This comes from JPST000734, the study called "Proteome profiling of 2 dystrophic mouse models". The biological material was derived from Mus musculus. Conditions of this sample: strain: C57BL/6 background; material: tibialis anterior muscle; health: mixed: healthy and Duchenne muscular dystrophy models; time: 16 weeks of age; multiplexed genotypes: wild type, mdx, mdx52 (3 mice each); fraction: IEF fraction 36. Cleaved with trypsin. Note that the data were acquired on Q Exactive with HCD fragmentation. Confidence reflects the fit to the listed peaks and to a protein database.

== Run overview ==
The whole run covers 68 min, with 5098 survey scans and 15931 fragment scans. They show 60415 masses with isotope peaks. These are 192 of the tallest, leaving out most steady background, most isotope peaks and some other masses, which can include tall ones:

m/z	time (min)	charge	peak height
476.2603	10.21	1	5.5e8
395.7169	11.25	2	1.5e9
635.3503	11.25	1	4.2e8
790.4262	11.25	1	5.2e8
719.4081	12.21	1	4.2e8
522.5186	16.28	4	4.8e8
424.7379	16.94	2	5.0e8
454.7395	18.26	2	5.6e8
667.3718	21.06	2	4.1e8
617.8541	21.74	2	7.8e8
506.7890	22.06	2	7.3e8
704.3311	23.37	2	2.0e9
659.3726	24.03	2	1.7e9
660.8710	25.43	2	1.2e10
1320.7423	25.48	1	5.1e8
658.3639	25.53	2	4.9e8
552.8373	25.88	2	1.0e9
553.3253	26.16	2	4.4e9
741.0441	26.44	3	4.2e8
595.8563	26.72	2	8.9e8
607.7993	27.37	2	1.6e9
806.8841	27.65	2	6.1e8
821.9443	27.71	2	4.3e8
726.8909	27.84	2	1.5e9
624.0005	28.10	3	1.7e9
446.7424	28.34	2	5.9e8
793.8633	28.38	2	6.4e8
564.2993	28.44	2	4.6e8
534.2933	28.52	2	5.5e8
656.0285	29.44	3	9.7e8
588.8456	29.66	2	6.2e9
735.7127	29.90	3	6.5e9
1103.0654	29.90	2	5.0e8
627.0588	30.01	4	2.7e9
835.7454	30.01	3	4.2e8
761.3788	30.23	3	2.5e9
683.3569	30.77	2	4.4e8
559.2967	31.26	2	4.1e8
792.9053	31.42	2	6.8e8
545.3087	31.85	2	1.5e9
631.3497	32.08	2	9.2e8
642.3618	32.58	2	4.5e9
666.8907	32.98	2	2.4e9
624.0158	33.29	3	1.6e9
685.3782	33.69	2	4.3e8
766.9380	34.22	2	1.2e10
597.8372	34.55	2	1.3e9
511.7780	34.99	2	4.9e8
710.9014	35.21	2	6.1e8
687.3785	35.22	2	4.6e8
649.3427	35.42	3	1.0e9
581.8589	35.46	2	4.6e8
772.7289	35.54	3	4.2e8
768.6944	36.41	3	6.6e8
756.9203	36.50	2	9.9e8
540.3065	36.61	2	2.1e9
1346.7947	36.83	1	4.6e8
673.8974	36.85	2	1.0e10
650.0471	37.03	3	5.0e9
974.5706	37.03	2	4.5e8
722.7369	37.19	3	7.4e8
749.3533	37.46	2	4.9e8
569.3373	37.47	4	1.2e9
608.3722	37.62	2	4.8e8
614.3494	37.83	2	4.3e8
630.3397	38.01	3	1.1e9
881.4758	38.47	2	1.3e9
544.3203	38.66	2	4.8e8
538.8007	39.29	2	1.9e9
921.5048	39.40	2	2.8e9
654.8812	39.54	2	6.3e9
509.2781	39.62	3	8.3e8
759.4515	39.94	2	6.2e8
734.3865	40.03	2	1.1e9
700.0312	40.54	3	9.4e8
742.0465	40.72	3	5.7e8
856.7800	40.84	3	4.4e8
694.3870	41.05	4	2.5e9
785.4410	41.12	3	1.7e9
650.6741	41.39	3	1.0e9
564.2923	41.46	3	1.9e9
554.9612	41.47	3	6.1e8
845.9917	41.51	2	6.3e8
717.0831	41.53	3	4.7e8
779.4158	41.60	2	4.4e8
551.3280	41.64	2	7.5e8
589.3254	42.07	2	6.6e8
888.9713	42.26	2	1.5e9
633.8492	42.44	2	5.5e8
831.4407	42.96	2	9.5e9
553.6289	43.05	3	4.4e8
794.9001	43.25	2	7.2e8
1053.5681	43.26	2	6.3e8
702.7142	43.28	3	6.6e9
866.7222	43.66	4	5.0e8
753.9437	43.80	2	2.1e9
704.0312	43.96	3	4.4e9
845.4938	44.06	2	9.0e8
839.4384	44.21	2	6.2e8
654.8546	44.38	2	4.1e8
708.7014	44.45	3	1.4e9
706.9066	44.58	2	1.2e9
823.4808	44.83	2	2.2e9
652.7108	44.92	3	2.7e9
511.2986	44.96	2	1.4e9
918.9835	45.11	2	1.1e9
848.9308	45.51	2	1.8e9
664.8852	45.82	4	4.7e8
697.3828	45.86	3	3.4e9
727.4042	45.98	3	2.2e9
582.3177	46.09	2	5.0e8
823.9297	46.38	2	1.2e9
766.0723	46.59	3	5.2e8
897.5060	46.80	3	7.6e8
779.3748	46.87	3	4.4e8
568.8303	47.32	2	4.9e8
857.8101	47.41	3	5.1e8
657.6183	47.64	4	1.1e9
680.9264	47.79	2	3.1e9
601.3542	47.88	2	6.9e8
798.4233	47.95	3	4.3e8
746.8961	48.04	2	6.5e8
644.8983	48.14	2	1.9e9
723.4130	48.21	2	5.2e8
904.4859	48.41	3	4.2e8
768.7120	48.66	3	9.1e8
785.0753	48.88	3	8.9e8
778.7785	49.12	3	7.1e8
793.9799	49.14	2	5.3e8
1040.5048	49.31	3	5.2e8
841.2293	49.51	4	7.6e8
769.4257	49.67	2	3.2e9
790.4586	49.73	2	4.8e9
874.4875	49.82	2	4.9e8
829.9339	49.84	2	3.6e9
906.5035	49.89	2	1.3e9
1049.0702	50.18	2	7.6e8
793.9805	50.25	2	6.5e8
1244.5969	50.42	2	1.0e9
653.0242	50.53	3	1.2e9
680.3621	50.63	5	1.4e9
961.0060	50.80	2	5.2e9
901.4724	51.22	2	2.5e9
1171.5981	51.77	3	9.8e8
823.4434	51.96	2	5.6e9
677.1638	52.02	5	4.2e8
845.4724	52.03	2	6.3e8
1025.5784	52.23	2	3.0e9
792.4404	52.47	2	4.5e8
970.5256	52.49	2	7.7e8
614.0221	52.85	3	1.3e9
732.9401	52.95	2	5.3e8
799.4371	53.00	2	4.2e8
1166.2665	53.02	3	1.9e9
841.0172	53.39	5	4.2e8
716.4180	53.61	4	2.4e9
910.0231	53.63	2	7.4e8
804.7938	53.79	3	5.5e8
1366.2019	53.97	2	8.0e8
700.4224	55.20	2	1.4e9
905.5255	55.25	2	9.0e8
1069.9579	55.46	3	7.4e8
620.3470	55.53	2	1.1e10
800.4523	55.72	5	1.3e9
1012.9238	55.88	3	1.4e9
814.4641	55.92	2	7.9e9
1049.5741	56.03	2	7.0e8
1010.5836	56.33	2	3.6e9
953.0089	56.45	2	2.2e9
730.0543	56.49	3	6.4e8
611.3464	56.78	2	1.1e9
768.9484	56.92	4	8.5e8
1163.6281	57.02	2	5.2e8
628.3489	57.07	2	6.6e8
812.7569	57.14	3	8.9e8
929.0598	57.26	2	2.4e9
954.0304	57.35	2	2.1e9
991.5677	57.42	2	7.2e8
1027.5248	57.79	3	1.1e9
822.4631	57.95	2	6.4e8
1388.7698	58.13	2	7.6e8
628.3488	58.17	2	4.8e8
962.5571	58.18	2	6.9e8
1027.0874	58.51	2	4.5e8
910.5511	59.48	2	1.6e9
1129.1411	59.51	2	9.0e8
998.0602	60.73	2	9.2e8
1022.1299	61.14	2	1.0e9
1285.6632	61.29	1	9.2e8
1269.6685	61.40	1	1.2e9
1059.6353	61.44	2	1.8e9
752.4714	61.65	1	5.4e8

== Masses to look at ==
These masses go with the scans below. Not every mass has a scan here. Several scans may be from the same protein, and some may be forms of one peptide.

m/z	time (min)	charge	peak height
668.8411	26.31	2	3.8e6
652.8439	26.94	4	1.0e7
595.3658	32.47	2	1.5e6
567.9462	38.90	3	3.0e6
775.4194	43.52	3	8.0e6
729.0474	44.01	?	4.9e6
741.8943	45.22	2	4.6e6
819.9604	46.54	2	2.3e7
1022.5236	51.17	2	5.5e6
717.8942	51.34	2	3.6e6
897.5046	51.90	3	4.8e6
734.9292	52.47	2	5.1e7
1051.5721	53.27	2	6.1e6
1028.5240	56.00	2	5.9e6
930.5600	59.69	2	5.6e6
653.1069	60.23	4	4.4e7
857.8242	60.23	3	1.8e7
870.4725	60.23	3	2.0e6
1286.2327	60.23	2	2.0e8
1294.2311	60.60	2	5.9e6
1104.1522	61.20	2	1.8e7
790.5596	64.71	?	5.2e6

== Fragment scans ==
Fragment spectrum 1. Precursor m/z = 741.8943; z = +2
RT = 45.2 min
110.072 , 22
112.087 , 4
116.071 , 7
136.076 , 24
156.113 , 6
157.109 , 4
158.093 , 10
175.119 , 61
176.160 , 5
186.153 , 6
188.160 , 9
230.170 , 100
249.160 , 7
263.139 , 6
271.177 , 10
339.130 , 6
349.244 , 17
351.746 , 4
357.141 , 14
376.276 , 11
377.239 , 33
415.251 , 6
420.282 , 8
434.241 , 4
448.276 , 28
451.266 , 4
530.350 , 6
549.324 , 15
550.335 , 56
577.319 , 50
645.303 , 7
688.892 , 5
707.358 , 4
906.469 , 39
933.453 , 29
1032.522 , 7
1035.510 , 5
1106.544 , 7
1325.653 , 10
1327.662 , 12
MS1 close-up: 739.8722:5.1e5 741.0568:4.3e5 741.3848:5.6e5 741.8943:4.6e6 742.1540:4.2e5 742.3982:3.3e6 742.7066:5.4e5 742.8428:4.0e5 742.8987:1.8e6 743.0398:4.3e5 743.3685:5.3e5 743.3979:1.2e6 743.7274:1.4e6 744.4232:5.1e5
Fragment ions: 112.09 -> immonium R-17; 136.08 -> immonium Y; 157.11 -> y1-18; 158.09 -> y1-17; 175.12 -> y1; 230.17 -> whole tag; 263.14 -> VY internal; 271.18 -> y2-17; 349.24 -> a1; 357.14 -> PGSD internal; 377.24 -> b1; 420.28 -> a2; 434.24 -> y3-17; 448.28 -> b2; 451.27 -> y3; 549.32 -> a3; 550.34 -> y4; 577.32 -> b3; 906.47 -> y8; 933.45 -> b7; 1032.52 -> b8; 1035.51 -> y9; 1106.54 -> y10
Peptide call: [TMT6plex]-FAEPGSDVYLR
Probability: 99%
Close rivals: -

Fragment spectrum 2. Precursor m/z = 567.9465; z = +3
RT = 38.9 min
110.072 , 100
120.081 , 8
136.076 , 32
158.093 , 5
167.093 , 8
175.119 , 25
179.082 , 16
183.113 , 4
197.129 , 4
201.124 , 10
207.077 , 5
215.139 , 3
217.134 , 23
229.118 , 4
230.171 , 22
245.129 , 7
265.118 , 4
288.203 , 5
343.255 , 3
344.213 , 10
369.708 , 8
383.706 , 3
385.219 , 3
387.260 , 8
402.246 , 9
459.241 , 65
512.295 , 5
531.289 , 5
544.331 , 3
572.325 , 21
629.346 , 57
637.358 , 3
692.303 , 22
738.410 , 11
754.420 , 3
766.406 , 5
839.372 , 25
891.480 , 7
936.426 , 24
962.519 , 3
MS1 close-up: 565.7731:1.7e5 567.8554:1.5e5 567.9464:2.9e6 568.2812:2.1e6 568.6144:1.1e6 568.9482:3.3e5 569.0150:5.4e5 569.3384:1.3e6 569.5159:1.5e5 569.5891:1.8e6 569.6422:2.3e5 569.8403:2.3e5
Fragment ions: nothing assigned
Peptide call: unidentified

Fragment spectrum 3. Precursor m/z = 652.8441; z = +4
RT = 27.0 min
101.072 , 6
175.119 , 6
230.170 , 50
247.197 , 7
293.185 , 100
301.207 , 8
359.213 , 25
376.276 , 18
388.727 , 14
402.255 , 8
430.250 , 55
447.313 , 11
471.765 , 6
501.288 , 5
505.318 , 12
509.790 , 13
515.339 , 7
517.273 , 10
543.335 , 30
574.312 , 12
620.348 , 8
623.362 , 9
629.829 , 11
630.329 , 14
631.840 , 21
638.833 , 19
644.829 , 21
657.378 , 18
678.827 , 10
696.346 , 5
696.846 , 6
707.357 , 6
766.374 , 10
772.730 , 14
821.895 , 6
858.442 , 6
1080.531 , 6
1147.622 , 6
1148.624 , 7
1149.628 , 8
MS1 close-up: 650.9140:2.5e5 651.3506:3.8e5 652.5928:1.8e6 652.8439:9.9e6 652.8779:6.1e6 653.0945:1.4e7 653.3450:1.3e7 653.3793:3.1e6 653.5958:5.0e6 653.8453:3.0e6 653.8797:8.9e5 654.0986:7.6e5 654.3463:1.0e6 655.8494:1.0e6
Fragment ions: 101.07 -> immonium Q; 230.17 -> whole tag; 301.21 -> b1; 376.28 -> y1; 574.31 -> b9^2; 629.83 -> b10-18^2; 630.33 -> b10-18^2 13C; 638.83 -> b10^2; 657.38 -> b4; 1147.62 -> b9; 1148.62 -> b9 13C; 1149.63 -> b9 13C2
Peptide call: [TMT6plex]-AAREQAGAYEEQLAQMQQK[TMT6plex]
Probability: 45%
Close rivals: anything else, 55%

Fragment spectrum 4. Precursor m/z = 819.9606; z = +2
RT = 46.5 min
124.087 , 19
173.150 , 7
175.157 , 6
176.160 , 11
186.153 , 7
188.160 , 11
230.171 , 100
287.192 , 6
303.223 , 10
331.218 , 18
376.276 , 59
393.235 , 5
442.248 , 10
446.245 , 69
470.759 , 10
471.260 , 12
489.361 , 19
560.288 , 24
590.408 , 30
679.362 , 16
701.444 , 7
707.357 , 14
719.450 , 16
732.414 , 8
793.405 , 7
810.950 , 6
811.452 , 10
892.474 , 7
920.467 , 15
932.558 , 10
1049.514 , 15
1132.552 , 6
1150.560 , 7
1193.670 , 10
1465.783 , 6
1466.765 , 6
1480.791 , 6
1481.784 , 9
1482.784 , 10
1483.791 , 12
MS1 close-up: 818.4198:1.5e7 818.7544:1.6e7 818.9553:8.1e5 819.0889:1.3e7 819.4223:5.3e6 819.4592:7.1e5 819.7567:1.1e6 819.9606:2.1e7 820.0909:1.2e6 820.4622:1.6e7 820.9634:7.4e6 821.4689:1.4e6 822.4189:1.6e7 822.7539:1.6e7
Fragment ions: 230.17 -> whole tag; 303.22 -> a1; 331.22 -> b1; 376.28 -> y1; 446.25 -> b2; 489.36 -> y2; 560.29 -> b3; 590.41 -> y3; 679.36 -> a4; 701.44 -> y4-18; 707.36 -> b4; 719.45 -> y4; 810.95 -> precursor-18^2; 811.45 -> precursor-17^2; 892.47 -> a6; 920.47 -> b6; 932.56 -> y6; 1049.51 -> b7; 1132.55 -> b8-18; 1150.56 -> b8; 1193.67 -> y8
Peptide call: [TMT6plex]-TN[Deamidated]NFNVETLK[TMT6plex]
Probability: 99%
Close rivals: -

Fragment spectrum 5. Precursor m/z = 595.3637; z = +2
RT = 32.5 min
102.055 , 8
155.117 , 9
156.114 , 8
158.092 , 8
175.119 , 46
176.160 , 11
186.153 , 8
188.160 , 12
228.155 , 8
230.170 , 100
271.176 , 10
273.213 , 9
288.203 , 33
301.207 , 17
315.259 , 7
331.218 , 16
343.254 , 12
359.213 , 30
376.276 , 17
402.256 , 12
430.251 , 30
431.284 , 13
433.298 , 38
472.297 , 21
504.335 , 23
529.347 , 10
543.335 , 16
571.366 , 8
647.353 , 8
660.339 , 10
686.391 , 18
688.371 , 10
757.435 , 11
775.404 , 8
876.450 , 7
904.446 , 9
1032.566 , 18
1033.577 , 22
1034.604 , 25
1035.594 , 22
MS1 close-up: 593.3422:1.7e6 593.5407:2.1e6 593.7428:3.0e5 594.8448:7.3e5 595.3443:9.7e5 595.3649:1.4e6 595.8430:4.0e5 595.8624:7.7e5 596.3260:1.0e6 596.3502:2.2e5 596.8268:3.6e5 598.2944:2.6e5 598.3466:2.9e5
Fragment ions: 102.06 -> immonium E; 230.17 -> whole tag; 331.22 -> a1; 359.21 -> b1; 376.28 -> y1; 433.30 -> y2; 504.34 -> y3; 571.37 -> b3; 686.39 -> b4; 757.44 -> b5
Peptide call: [TMT6plex]-EVLDAGK[TMT6plex]
Probability: 75%
Close rivals: anything else, 25%

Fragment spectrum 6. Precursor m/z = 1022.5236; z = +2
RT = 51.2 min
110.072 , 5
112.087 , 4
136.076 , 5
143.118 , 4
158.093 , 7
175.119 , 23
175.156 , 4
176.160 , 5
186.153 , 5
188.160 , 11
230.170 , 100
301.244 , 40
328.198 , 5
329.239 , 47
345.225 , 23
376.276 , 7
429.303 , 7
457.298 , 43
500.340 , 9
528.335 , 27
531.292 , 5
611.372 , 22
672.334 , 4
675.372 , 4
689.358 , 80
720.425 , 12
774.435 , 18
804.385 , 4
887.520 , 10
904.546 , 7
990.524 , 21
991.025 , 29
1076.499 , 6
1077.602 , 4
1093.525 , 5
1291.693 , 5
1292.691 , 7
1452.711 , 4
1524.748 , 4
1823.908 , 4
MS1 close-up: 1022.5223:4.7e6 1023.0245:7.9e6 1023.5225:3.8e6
Fragment ions: 112.09 -> immonium R-17; 136.08 -> immonium Y; 158.09 -> y1-17; 175.12 -> y1; 230.17 -> whole tag; 301.24 -> a1; 328.20 -> y3-17; 329.24 -> b1; 345.23 -> y3; 429.30 -> a2; 457.30 -> b2; 500.34 -> a3; 528.34 -> b3; 531.29 -> y5; 611.37 -> b4-64; 672.33 -> y7-17; 675.37 -> b4; 689.36 -> y7; 774.44 -> b5-64; 804.39 -> y8; 887.52 -> b6-64; 990.52 -> precursor-64^2; 991.03 -> precursor-64^2 13C; 1076.50 -> y10-17; 1077.60 -> b7-64; 1093.53 -> y10; 1291.69 -> b9-64; 1292.69 -> b9-64 13C; 1452.71 -> y13-64
Peptide call: [TMT6plex]-VQAM[Oxidation]YIW[Trp->Kynurenin]VDGTGEGLR
Probability: 90%
Close rivals: -

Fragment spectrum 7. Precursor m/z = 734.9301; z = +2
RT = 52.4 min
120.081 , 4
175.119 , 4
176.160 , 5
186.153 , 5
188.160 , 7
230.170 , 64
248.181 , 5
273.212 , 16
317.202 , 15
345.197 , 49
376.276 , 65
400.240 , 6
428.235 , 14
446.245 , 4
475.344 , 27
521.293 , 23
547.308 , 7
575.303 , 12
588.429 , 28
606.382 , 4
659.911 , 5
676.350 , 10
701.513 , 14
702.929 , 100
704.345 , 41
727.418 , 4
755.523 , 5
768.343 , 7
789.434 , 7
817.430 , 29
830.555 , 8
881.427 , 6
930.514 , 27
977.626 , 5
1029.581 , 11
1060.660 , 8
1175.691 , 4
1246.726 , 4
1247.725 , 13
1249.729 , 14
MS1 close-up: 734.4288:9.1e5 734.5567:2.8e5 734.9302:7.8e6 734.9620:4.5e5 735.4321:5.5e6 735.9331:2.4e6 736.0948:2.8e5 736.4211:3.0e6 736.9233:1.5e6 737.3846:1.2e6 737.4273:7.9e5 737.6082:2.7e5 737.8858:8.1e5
Fragment ions: 120.08 -> immonium F; 230.17 -> whole tag; 317.20 -> a1; 345.20 -> b1; 376.28 -> y1; 428.24 -> b2-64; 475.34 -> y2; 575.30 -> b3-64; 588.43 -> y3; 701.51 -> y4; 702.93 -> precursor-64^2; 704.35 -> b4-64; 768.34 -> b4; 817.43 -> b5-64; 830.56 -> y5; 881.43 -> b5; 930.51 -> b6-64; 977.63 -> y6; 1029.58 -> b7-64; 1060.66 -> y7-64
Peptide call: [TMT6plex]-DM[Oxidation]FEILVK[TMT6plex]
Probability: 99%
Close rivals: -

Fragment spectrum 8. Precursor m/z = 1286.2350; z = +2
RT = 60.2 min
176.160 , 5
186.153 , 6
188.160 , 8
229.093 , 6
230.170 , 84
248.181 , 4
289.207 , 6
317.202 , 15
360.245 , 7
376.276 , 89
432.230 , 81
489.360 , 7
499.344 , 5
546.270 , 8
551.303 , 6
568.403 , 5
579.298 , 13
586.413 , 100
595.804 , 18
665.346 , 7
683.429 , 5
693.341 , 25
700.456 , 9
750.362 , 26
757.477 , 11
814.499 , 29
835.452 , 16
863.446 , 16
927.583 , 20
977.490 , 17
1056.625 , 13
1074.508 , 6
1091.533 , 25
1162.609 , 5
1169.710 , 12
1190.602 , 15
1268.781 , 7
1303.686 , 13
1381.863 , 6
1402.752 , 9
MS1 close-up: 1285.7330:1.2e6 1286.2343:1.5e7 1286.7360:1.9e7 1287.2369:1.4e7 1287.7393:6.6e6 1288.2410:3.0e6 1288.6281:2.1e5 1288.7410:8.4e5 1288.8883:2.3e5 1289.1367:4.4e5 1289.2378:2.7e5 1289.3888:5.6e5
Fragment ions: 229.09 -> NN internal; 230.17 -> whole tag; 289.21 -> a1; 317.20 -> b1; 376.28 -> y1; 432.23 -> b2; 489.36 -> y2; 551.30 -> a3; 568.40 -> y3-18; 579.30 -> b3; 586.41 -> y3; 665.35 -> a4; 683.43 -> y4-17; 693.34 -> b4; 700.46 -> y4; 750.36 -> b5; 757.48 -> y5; 814.50 -> y6; 835.45 -> a6; 863.45 -> b6; 927.58 -> y7; 977.49 -> b7; 1056.63 -> y8; 1074.51 -> b8-17; 1091.53 -> b8; 1162.61 -> a9; 1169.71 -> y9; 1190.60 -> b9; 1268.78 -> y10; 1303.69 -> b10; 1381.86 -> y11; 1402.75 -> b11
Peptide call: [TMT6plex]-SDFNGLNNVLVIELGGNPLK[TMT6plex]
Probability: 99%
Close rivals: -

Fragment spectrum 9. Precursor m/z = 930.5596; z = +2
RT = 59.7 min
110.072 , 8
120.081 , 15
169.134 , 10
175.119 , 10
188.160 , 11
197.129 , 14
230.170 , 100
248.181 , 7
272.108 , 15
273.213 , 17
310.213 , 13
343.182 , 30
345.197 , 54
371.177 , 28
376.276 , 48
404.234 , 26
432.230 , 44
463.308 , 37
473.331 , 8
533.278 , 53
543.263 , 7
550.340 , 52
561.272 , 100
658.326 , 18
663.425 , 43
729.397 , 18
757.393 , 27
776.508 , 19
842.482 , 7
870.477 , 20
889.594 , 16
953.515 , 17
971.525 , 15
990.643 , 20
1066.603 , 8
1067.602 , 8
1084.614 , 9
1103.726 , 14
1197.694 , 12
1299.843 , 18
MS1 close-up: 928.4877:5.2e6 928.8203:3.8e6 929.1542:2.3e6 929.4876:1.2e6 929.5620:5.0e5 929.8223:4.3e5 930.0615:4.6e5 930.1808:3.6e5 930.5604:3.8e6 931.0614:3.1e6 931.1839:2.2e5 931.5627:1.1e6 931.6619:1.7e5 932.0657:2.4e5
Fragment ions: 169.13 -> PV-28 internal; 197.13 -> PV internal; 230.17 -> whole tag; 310.21 -> PVL internal; 345.20 -> b1; 376.28 -> y1; 404.23 -> a2; 432.23 -> b2; 463.31 -> y2; 533.28 -> a3; 543.26 -> b3-18; 550.34 -> y3; 561.27 -> b3; 658.33 -> b4; 663.43 -> y4; 729.40 -> a5; 757.39 -> b5; 776.51 -> y5; 842.48 -> a6; 870.48 -> b6; 889.59 -> y6; 953.52 -> b7-18; 971.53 -> b7; 990.64 -> y7; 1066.60 -> b8-18; 1067.60 -> b8-18 13C; 1084.61 -> b8; 1103.73 -> y8; 1197.69 -> b9; 1299.84 -> y10
Peptide call: [TMT6plex]-DSEPVLTLLLSSK[TMT6plex]
Probability: 99%
Close rivals: -

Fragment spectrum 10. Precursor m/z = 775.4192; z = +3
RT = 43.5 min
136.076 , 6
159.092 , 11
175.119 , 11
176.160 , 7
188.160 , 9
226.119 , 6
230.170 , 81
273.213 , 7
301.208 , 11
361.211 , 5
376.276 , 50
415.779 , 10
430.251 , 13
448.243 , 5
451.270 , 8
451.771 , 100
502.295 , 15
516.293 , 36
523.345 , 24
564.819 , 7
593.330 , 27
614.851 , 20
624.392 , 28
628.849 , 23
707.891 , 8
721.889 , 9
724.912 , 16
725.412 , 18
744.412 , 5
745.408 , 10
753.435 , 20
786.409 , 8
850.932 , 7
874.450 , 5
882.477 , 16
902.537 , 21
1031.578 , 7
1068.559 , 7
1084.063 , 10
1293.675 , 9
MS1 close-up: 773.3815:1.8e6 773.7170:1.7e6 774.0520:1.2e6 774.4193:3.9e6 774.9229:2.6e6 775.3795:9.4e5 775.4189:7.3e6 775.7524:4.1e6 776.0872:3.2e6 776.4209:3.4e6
Fragment ions: 159.09 -> immonium W; 226.12 -> PGA internal; 230.17 -> whole tag; 273.21 -> a1; 301.21 -> b1; 376.28 -> y1; 430.25 -> b2; 451.77 -> b4^2; 516.29 -> b5^2; 523.35 -> y2; 564.82 -> b6^2; 593.33 -> b7^2; 624.39 -> y3; 628.85 -> b8^2; 721.89 -> b9^2; 753.44 -> y4; 786.41 -> b10^2; 850.93 -> b11^2; 882.48 -> y5; 902.54 -> b4; 1031.58 -> b5; 1068.56 -> y6; 1293.68 -> y9
Peptide call: [TMT6plex]-AEK[TMT6plex]DEPGAWEETFK[TMT6plex]
Probability: 99%
Close rivals: -

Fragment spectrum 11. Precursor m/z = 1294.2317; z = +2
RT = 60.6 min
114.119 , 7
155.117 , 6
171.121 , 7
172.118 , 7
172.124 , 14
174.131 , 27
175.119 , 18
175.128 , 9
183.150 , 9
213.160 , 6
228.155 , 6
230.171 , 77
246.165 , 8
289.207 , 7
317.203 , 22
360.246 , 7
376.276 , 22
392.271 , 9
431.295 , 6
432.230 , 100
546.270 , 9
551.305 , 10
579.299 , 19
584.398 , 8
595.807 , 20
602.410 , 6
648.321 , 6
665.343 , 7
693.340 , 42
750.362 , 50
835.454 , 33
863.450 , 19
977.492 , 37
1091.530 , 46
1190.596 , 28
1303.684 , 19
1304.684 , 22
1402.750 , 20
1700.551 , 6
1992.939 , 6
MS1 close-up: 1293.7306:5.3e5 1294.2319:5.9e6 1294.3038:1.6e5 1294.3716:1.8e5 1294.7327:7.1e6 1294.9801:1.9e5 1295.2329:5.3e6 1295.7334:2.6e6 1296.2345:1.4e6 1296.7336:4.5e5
Relative to scan 8, this peptide measures about 15.99 Da heavier. Shared peaks include that scan's b5, b6, b7, b8, b9, b10, b11 and y1. Moved by the same mass: that scan's y3 to 602.41.
Fragment ions: 213.16 -> VL internal; 230.17 -> whole tag; 289.21 -> a1; 317.20 -> b1; 376.28 -> y1; 432.23 -> b2; 551.31 -> a3; 579.30 -> b3; 584.40 -> y3-18; 602.41 -> y3; 665.34 -> a4; 693.34 -> b4; 750.36 -> b5; 835.45 -> a6; 863.45 -> b6; 977.49 -> b7; 1091.53 -> b8; 1190.60 -> b9; 1303.68 -> b10; 1304.68 -> b10 13C; 1402.75 -> b11
Peptide call: [TMT6plex]-SDFNGLNNVLVIELGGNP[Oxidation]LK[TMT6plex]
Probability: 75%
Close rivals: anything else, 25%

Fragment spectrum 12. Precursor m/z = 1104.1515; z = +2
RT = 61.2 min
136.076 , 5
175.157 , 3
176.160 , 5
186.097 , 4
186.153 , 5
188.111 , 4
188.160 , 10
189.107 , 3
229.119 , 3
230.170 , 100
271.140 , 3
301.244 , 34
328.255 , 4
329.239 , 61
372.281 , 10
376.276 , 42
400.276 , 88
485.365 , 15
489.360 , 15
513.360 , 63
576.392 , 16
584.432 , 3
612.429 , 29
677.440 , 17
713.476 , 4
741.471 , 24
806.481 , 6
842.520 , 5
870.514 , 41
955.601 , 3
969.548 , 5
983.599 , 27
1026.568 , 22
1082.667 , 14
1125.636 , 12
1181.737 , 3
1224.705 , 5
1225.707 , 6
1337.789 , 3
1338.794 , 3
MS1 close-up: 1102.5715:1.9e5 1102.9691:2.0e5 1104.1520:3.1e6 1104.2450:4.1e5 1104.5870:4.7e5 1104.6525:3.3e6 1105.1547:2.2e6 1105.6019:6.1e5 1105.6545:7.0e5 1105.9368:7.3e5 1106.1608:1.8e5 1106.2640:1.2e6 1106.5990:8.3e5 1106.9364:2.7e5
Fragment ions: 136.08 -> immonium Y; 229.12 -> VE internal; 230.17 -> whole tag; 301.24 -> a1; 329.24 -> b1; 372.28 -> a2; 376.28 -> y1; 400.28 -> b2; 485.37 -> a3; 489.36 -> y2; 513.36 -> b3; 576.39 -> y3; 584.43 -> a4; 612.43 -> b4; 677.44 -> y4; 713.48 -> a5; 741.47 -> b5; 806.48 -> y5; 842.52 -> a6; 870.51 -> b6; 955.60 -> a7; 969.55 -> y6; 983.60 -> b7; 1026.57 -> y7; 1082.67 -> b8; 1125.64 -> y8; 1181.74 -> b9; 1224.71 -> y9; 1225.71 -> y9 13C; 1337.79 -> y10; 1338.79 -> y10 13C
Peptide call: [TMT6plex]-VAIVEELVVGYETSLK[TMT6plex]
Probability: 99%
Close rivals: -

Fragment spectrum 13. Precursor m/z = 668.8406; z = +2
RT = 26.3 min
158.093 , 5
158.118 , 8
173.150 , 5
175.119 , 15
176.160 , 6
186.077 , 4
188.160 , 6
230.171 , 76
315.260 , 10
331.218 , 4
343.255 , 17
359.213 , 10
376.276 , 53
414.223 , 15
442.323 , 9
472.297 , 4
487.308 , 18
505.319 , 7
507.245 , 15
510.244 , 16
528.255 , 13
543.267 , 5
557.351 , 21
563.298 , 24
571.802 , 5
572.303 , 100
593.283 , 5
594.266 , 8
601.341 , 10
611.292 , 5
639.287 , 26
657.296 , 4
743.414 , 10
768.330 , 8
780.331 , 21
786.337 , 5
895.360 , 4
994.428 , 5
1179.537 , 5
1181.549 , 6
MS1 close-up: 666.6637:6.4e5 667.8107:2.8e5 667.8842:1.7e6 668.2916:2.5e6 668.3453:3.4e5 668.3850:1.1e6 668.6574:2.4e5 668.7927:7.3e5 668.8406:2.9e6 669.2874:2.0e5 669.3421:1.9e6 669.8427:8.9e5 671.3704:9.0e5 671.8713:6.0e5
Fragment ions: 158.09 -> y1-17; 175.12 -> y1; 230.17 -> whole tag; 315.26 -> a1; 343.26 -> b1; 442.32 -> b2; 557.35 -> b3; 594.27 -> y5; 743.41 -> b5; 780.33 -> y7; 895.36 -> y8; 994.43 -> y9
Peptide call: [TMT6plex]-LVDGEC[Carbamidomethyl]STAR
Probability: 99%
Close rivals: -

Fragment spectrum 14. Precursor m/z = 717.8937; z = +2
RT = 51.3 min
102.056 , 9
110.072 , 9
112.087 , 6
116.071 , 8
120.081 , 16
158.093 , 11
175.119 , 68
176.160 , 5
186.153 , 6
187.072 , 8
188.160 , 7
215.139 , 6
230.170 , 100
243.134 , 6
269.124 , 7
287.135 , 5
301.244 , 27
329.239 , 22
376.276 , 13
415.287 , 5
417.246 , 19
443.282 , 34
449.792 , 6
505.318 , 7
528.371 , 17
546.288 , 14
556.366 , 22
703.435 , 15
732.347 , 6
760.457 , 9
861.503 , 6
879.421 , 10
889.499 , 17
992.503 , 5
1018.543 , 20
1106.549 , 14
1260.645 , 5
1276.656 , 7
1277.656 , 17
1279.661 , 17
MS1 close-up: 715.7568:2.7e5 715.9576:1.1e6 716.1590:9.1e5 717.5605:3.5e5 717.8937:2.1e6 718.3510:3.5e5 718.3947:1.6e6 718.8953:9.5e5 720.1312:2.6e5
Fragment ions: 102.06 -> immonium E; 112.09 -> immonium R-17; 120.08 -> immonium F; 158.09 -> y1-17; 175.12 -> y1; 187.07 -> GE internal; 215.14 -> EL-28 internal; 230.17 -> whole tag; 243.13 -> EL internal; 287.14 -> y2-17; 301.24 -> a1; 329.24 -> b1; 415.29 -> a2; 417.25 -> y3; 443.28 -> b2; 528.37 -> a3; 546.29 -> y4; 556.37 -> b3; 703.44 -> b4; 732.35 -> y6; 760.46 -> b5; 861.50 -> a6; 879.42 -> y7; 889.50 -> b6; 992.50 -> y8; 1018.54 -> b7; 1106.55 -> y9
Peptide call: [TMT6plex]-VNIFGEELER
Probability: 99%
Close rivals: -

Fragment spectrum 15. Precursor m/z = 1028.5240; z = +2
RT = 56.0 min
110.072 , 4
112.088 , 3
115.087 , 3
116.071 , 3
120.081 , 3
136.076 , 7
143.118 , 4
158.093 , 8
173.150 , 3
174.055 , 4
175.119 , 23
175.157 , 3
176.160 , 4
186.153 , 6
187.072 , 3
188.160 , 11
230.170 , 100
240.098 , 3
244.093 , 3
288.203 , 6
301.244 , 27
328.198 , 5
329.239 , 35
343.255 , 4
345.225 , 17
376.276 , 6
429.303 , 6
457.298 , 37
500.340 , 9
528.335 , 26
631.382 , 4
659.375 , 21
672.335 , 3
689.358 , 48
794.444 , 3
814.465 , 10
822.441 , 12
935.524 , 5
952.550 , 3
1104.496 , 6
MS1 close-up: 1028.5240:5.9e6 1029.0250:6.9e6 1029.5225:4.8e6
Against scan 6, this peptide measures about 12.00 Da heavier. Recurring here: scan 6's b1, b2, b3, y1, y3 and y7.
Fragment ions: 112.09 -> immonium R-17; 136.08 -> immonium Y; 158.09 -> y1-17; 175.12 -> y1; 187.07 -> GE internal; 230.17 -> whole tag; 244.09 -> GEG internal; 288.20 -> y2; 301.24 -> a1; 328.20 -> y3-17; 329.24 -> b1; 345.23 -> y3; 429.30 -> a2; 457.30 -> b2; 500.34 -> a3; 528.34 -> b3; 631.38 -> a4; 659.38 -> b4; 672.34 -> y7-17; 689.36 -> y7; 794.44 -> a5; 822.44 -> b5; 935.52 -> b6; 1104.50 -> y10-17
Peptide call: [TMT6plex]-VQAMYIW[Dioxidation]VDGTGEGLR
Probability: 85%
Close rivals: anything else, 15%

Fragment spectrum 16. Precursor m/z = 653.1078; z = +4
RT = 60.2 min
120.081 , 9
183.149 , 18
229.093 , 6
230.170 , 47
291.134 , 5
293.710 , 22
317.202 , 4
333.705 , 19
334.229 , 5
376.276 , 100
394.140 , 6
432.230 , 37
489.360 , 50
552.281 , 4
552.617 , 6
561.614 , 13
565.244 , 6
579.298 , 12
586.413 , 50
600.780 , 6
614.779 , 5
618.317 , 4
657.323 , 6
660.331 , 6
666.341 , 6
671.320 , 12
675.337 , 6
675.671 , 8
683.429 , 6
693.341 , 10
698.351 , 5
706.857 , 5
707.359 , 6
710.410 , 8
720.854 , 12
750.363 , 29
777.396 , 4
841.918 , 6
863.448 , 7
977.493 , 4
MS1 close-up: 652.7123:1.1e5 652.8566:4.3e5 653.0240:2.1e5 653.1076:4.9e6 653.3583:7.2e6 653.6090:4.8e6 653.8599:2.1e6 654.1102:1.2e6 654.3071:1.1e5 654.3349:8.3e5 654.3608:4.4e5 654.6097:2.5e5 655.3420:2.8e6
Against scan 8, this peptide measures about 37.95 Da heavier. Shared peaks include that scan's b3, b4, b5, b6, b7, y1, y2 and y3.
Fragment ions: 120.08 -> immonium F; 229.09 -> NN internal; 230.17 -> whole tag; 293.71 -> y3^2; 317.20 -> b1; 376.28 -> y1; 432.23 -> b2; 489.36 -> y2; 579.30 -> b3; 586.41 -> y3; 675.34 -> b4-18; 683.43 -> y4-17; 693.34 -> b4; 710.41 -> y11^2; 750.36 -> b5; 863.45 -> b6; 977.49 -> b7
Peptide call: [TMT6plex]-SDFNGLNNVLVIELGGNPLK[TMT6plex] with a calcium ion in place of two protons (+37.947 Da); the site is not settled
Probability: 90%
Close rivals: -

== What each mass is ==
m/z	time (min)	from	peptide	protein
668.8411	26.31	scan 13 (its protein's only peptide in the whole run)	[TMT6plex]-LVDGEC[Carbamidomethyl]STAR	Ptpn21 (rests on one peptide)
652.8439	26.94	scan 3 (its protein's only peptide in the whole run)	[TMT6plex]-AAREQAGAYEEQLAQMQQK[TMT6plex] (only a guess)	Golga4, if the peptide is right (rests on one peptide)
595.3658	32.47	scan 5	[TMT6plex]-EVLDAGK[TMT6plex] (uncertain)	Pnp, if the peptide is right
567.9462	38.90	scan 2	unknown	-
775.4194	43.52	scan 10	[TMT6plex]-AEK[TMT6plex]DEPGAWEETFK[TMT6plex]	Ganab
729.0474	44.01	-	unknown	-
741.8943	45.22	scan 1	[TMT6plex]-FAEPGSDVYLR	Agl
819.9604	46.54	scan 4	[TMT6plex]-TN[Deamidated]NFNVETLK[TMT6plex]	Gys1 (or a close relative)
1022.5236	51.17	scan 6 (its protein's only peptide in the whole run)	[TMT6plex]-VQAM[Oxidation]YIW[Trp->Kynurenin]VDGTGEGLR	Glul (rests on one peptide)
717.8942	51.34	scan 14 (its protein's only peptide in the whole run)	[TMT6plex]-VNIFGEELER	Tob1 (rests on one peptide)
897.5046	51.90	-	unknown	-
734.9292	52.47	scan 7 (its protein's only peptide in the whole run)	[TMT6plex]-DM[Oxidation]FEILVK[TMT6plex]	Mtm1 (rests on one peptide)
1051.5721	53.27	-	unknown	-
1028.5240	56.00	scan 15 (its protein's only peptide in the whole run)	[TMT6plex]-VQAMYIW[Dioxidation]VDGTGEGLR	Glul (rests on one peptide)
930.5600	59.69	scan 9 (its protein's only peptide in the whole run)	[TMT6plex]-DSEPVLTLLLSSK[TMT6plex]	Sema4d (rests on one peptide)
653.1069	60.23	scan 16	[TMT6plex]-SDFNGLNNVLVIELGGNPLK[TMT6plex] + a calcium ion in place of two protons (+37.947 Da) (site open)	Dcn
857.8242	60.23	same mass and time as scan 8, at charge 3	[TMT6plex]-SDFNGLNNVLVIELGGNPLK[TMT6plex]	Dcn
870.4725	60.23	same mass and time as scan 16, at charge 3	[TMT6plex]-SDFNGLNNVLVIELGGNPLK[TMT6plex] and a calcium ion in place of two protons (+37.947 Da), position not fixed by the fragments	Dcn
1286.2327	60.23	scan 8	[TMT6plex]-SDFNGLNNVLVIELGGNPLK[TMT6plex]	Dcn
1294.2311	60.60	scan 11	[TMT6plex]-SDFNGLNNVLVIELGGNP[Oxidation]LK[TMT6plex] (uncertain)	Dcn, if the peptide is right
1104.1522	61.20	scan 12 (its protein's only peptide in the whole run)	[TMT6plex]-VAIVEELVVGYETSLK[TMT6plex]	Naa15 (rests on one peptide)
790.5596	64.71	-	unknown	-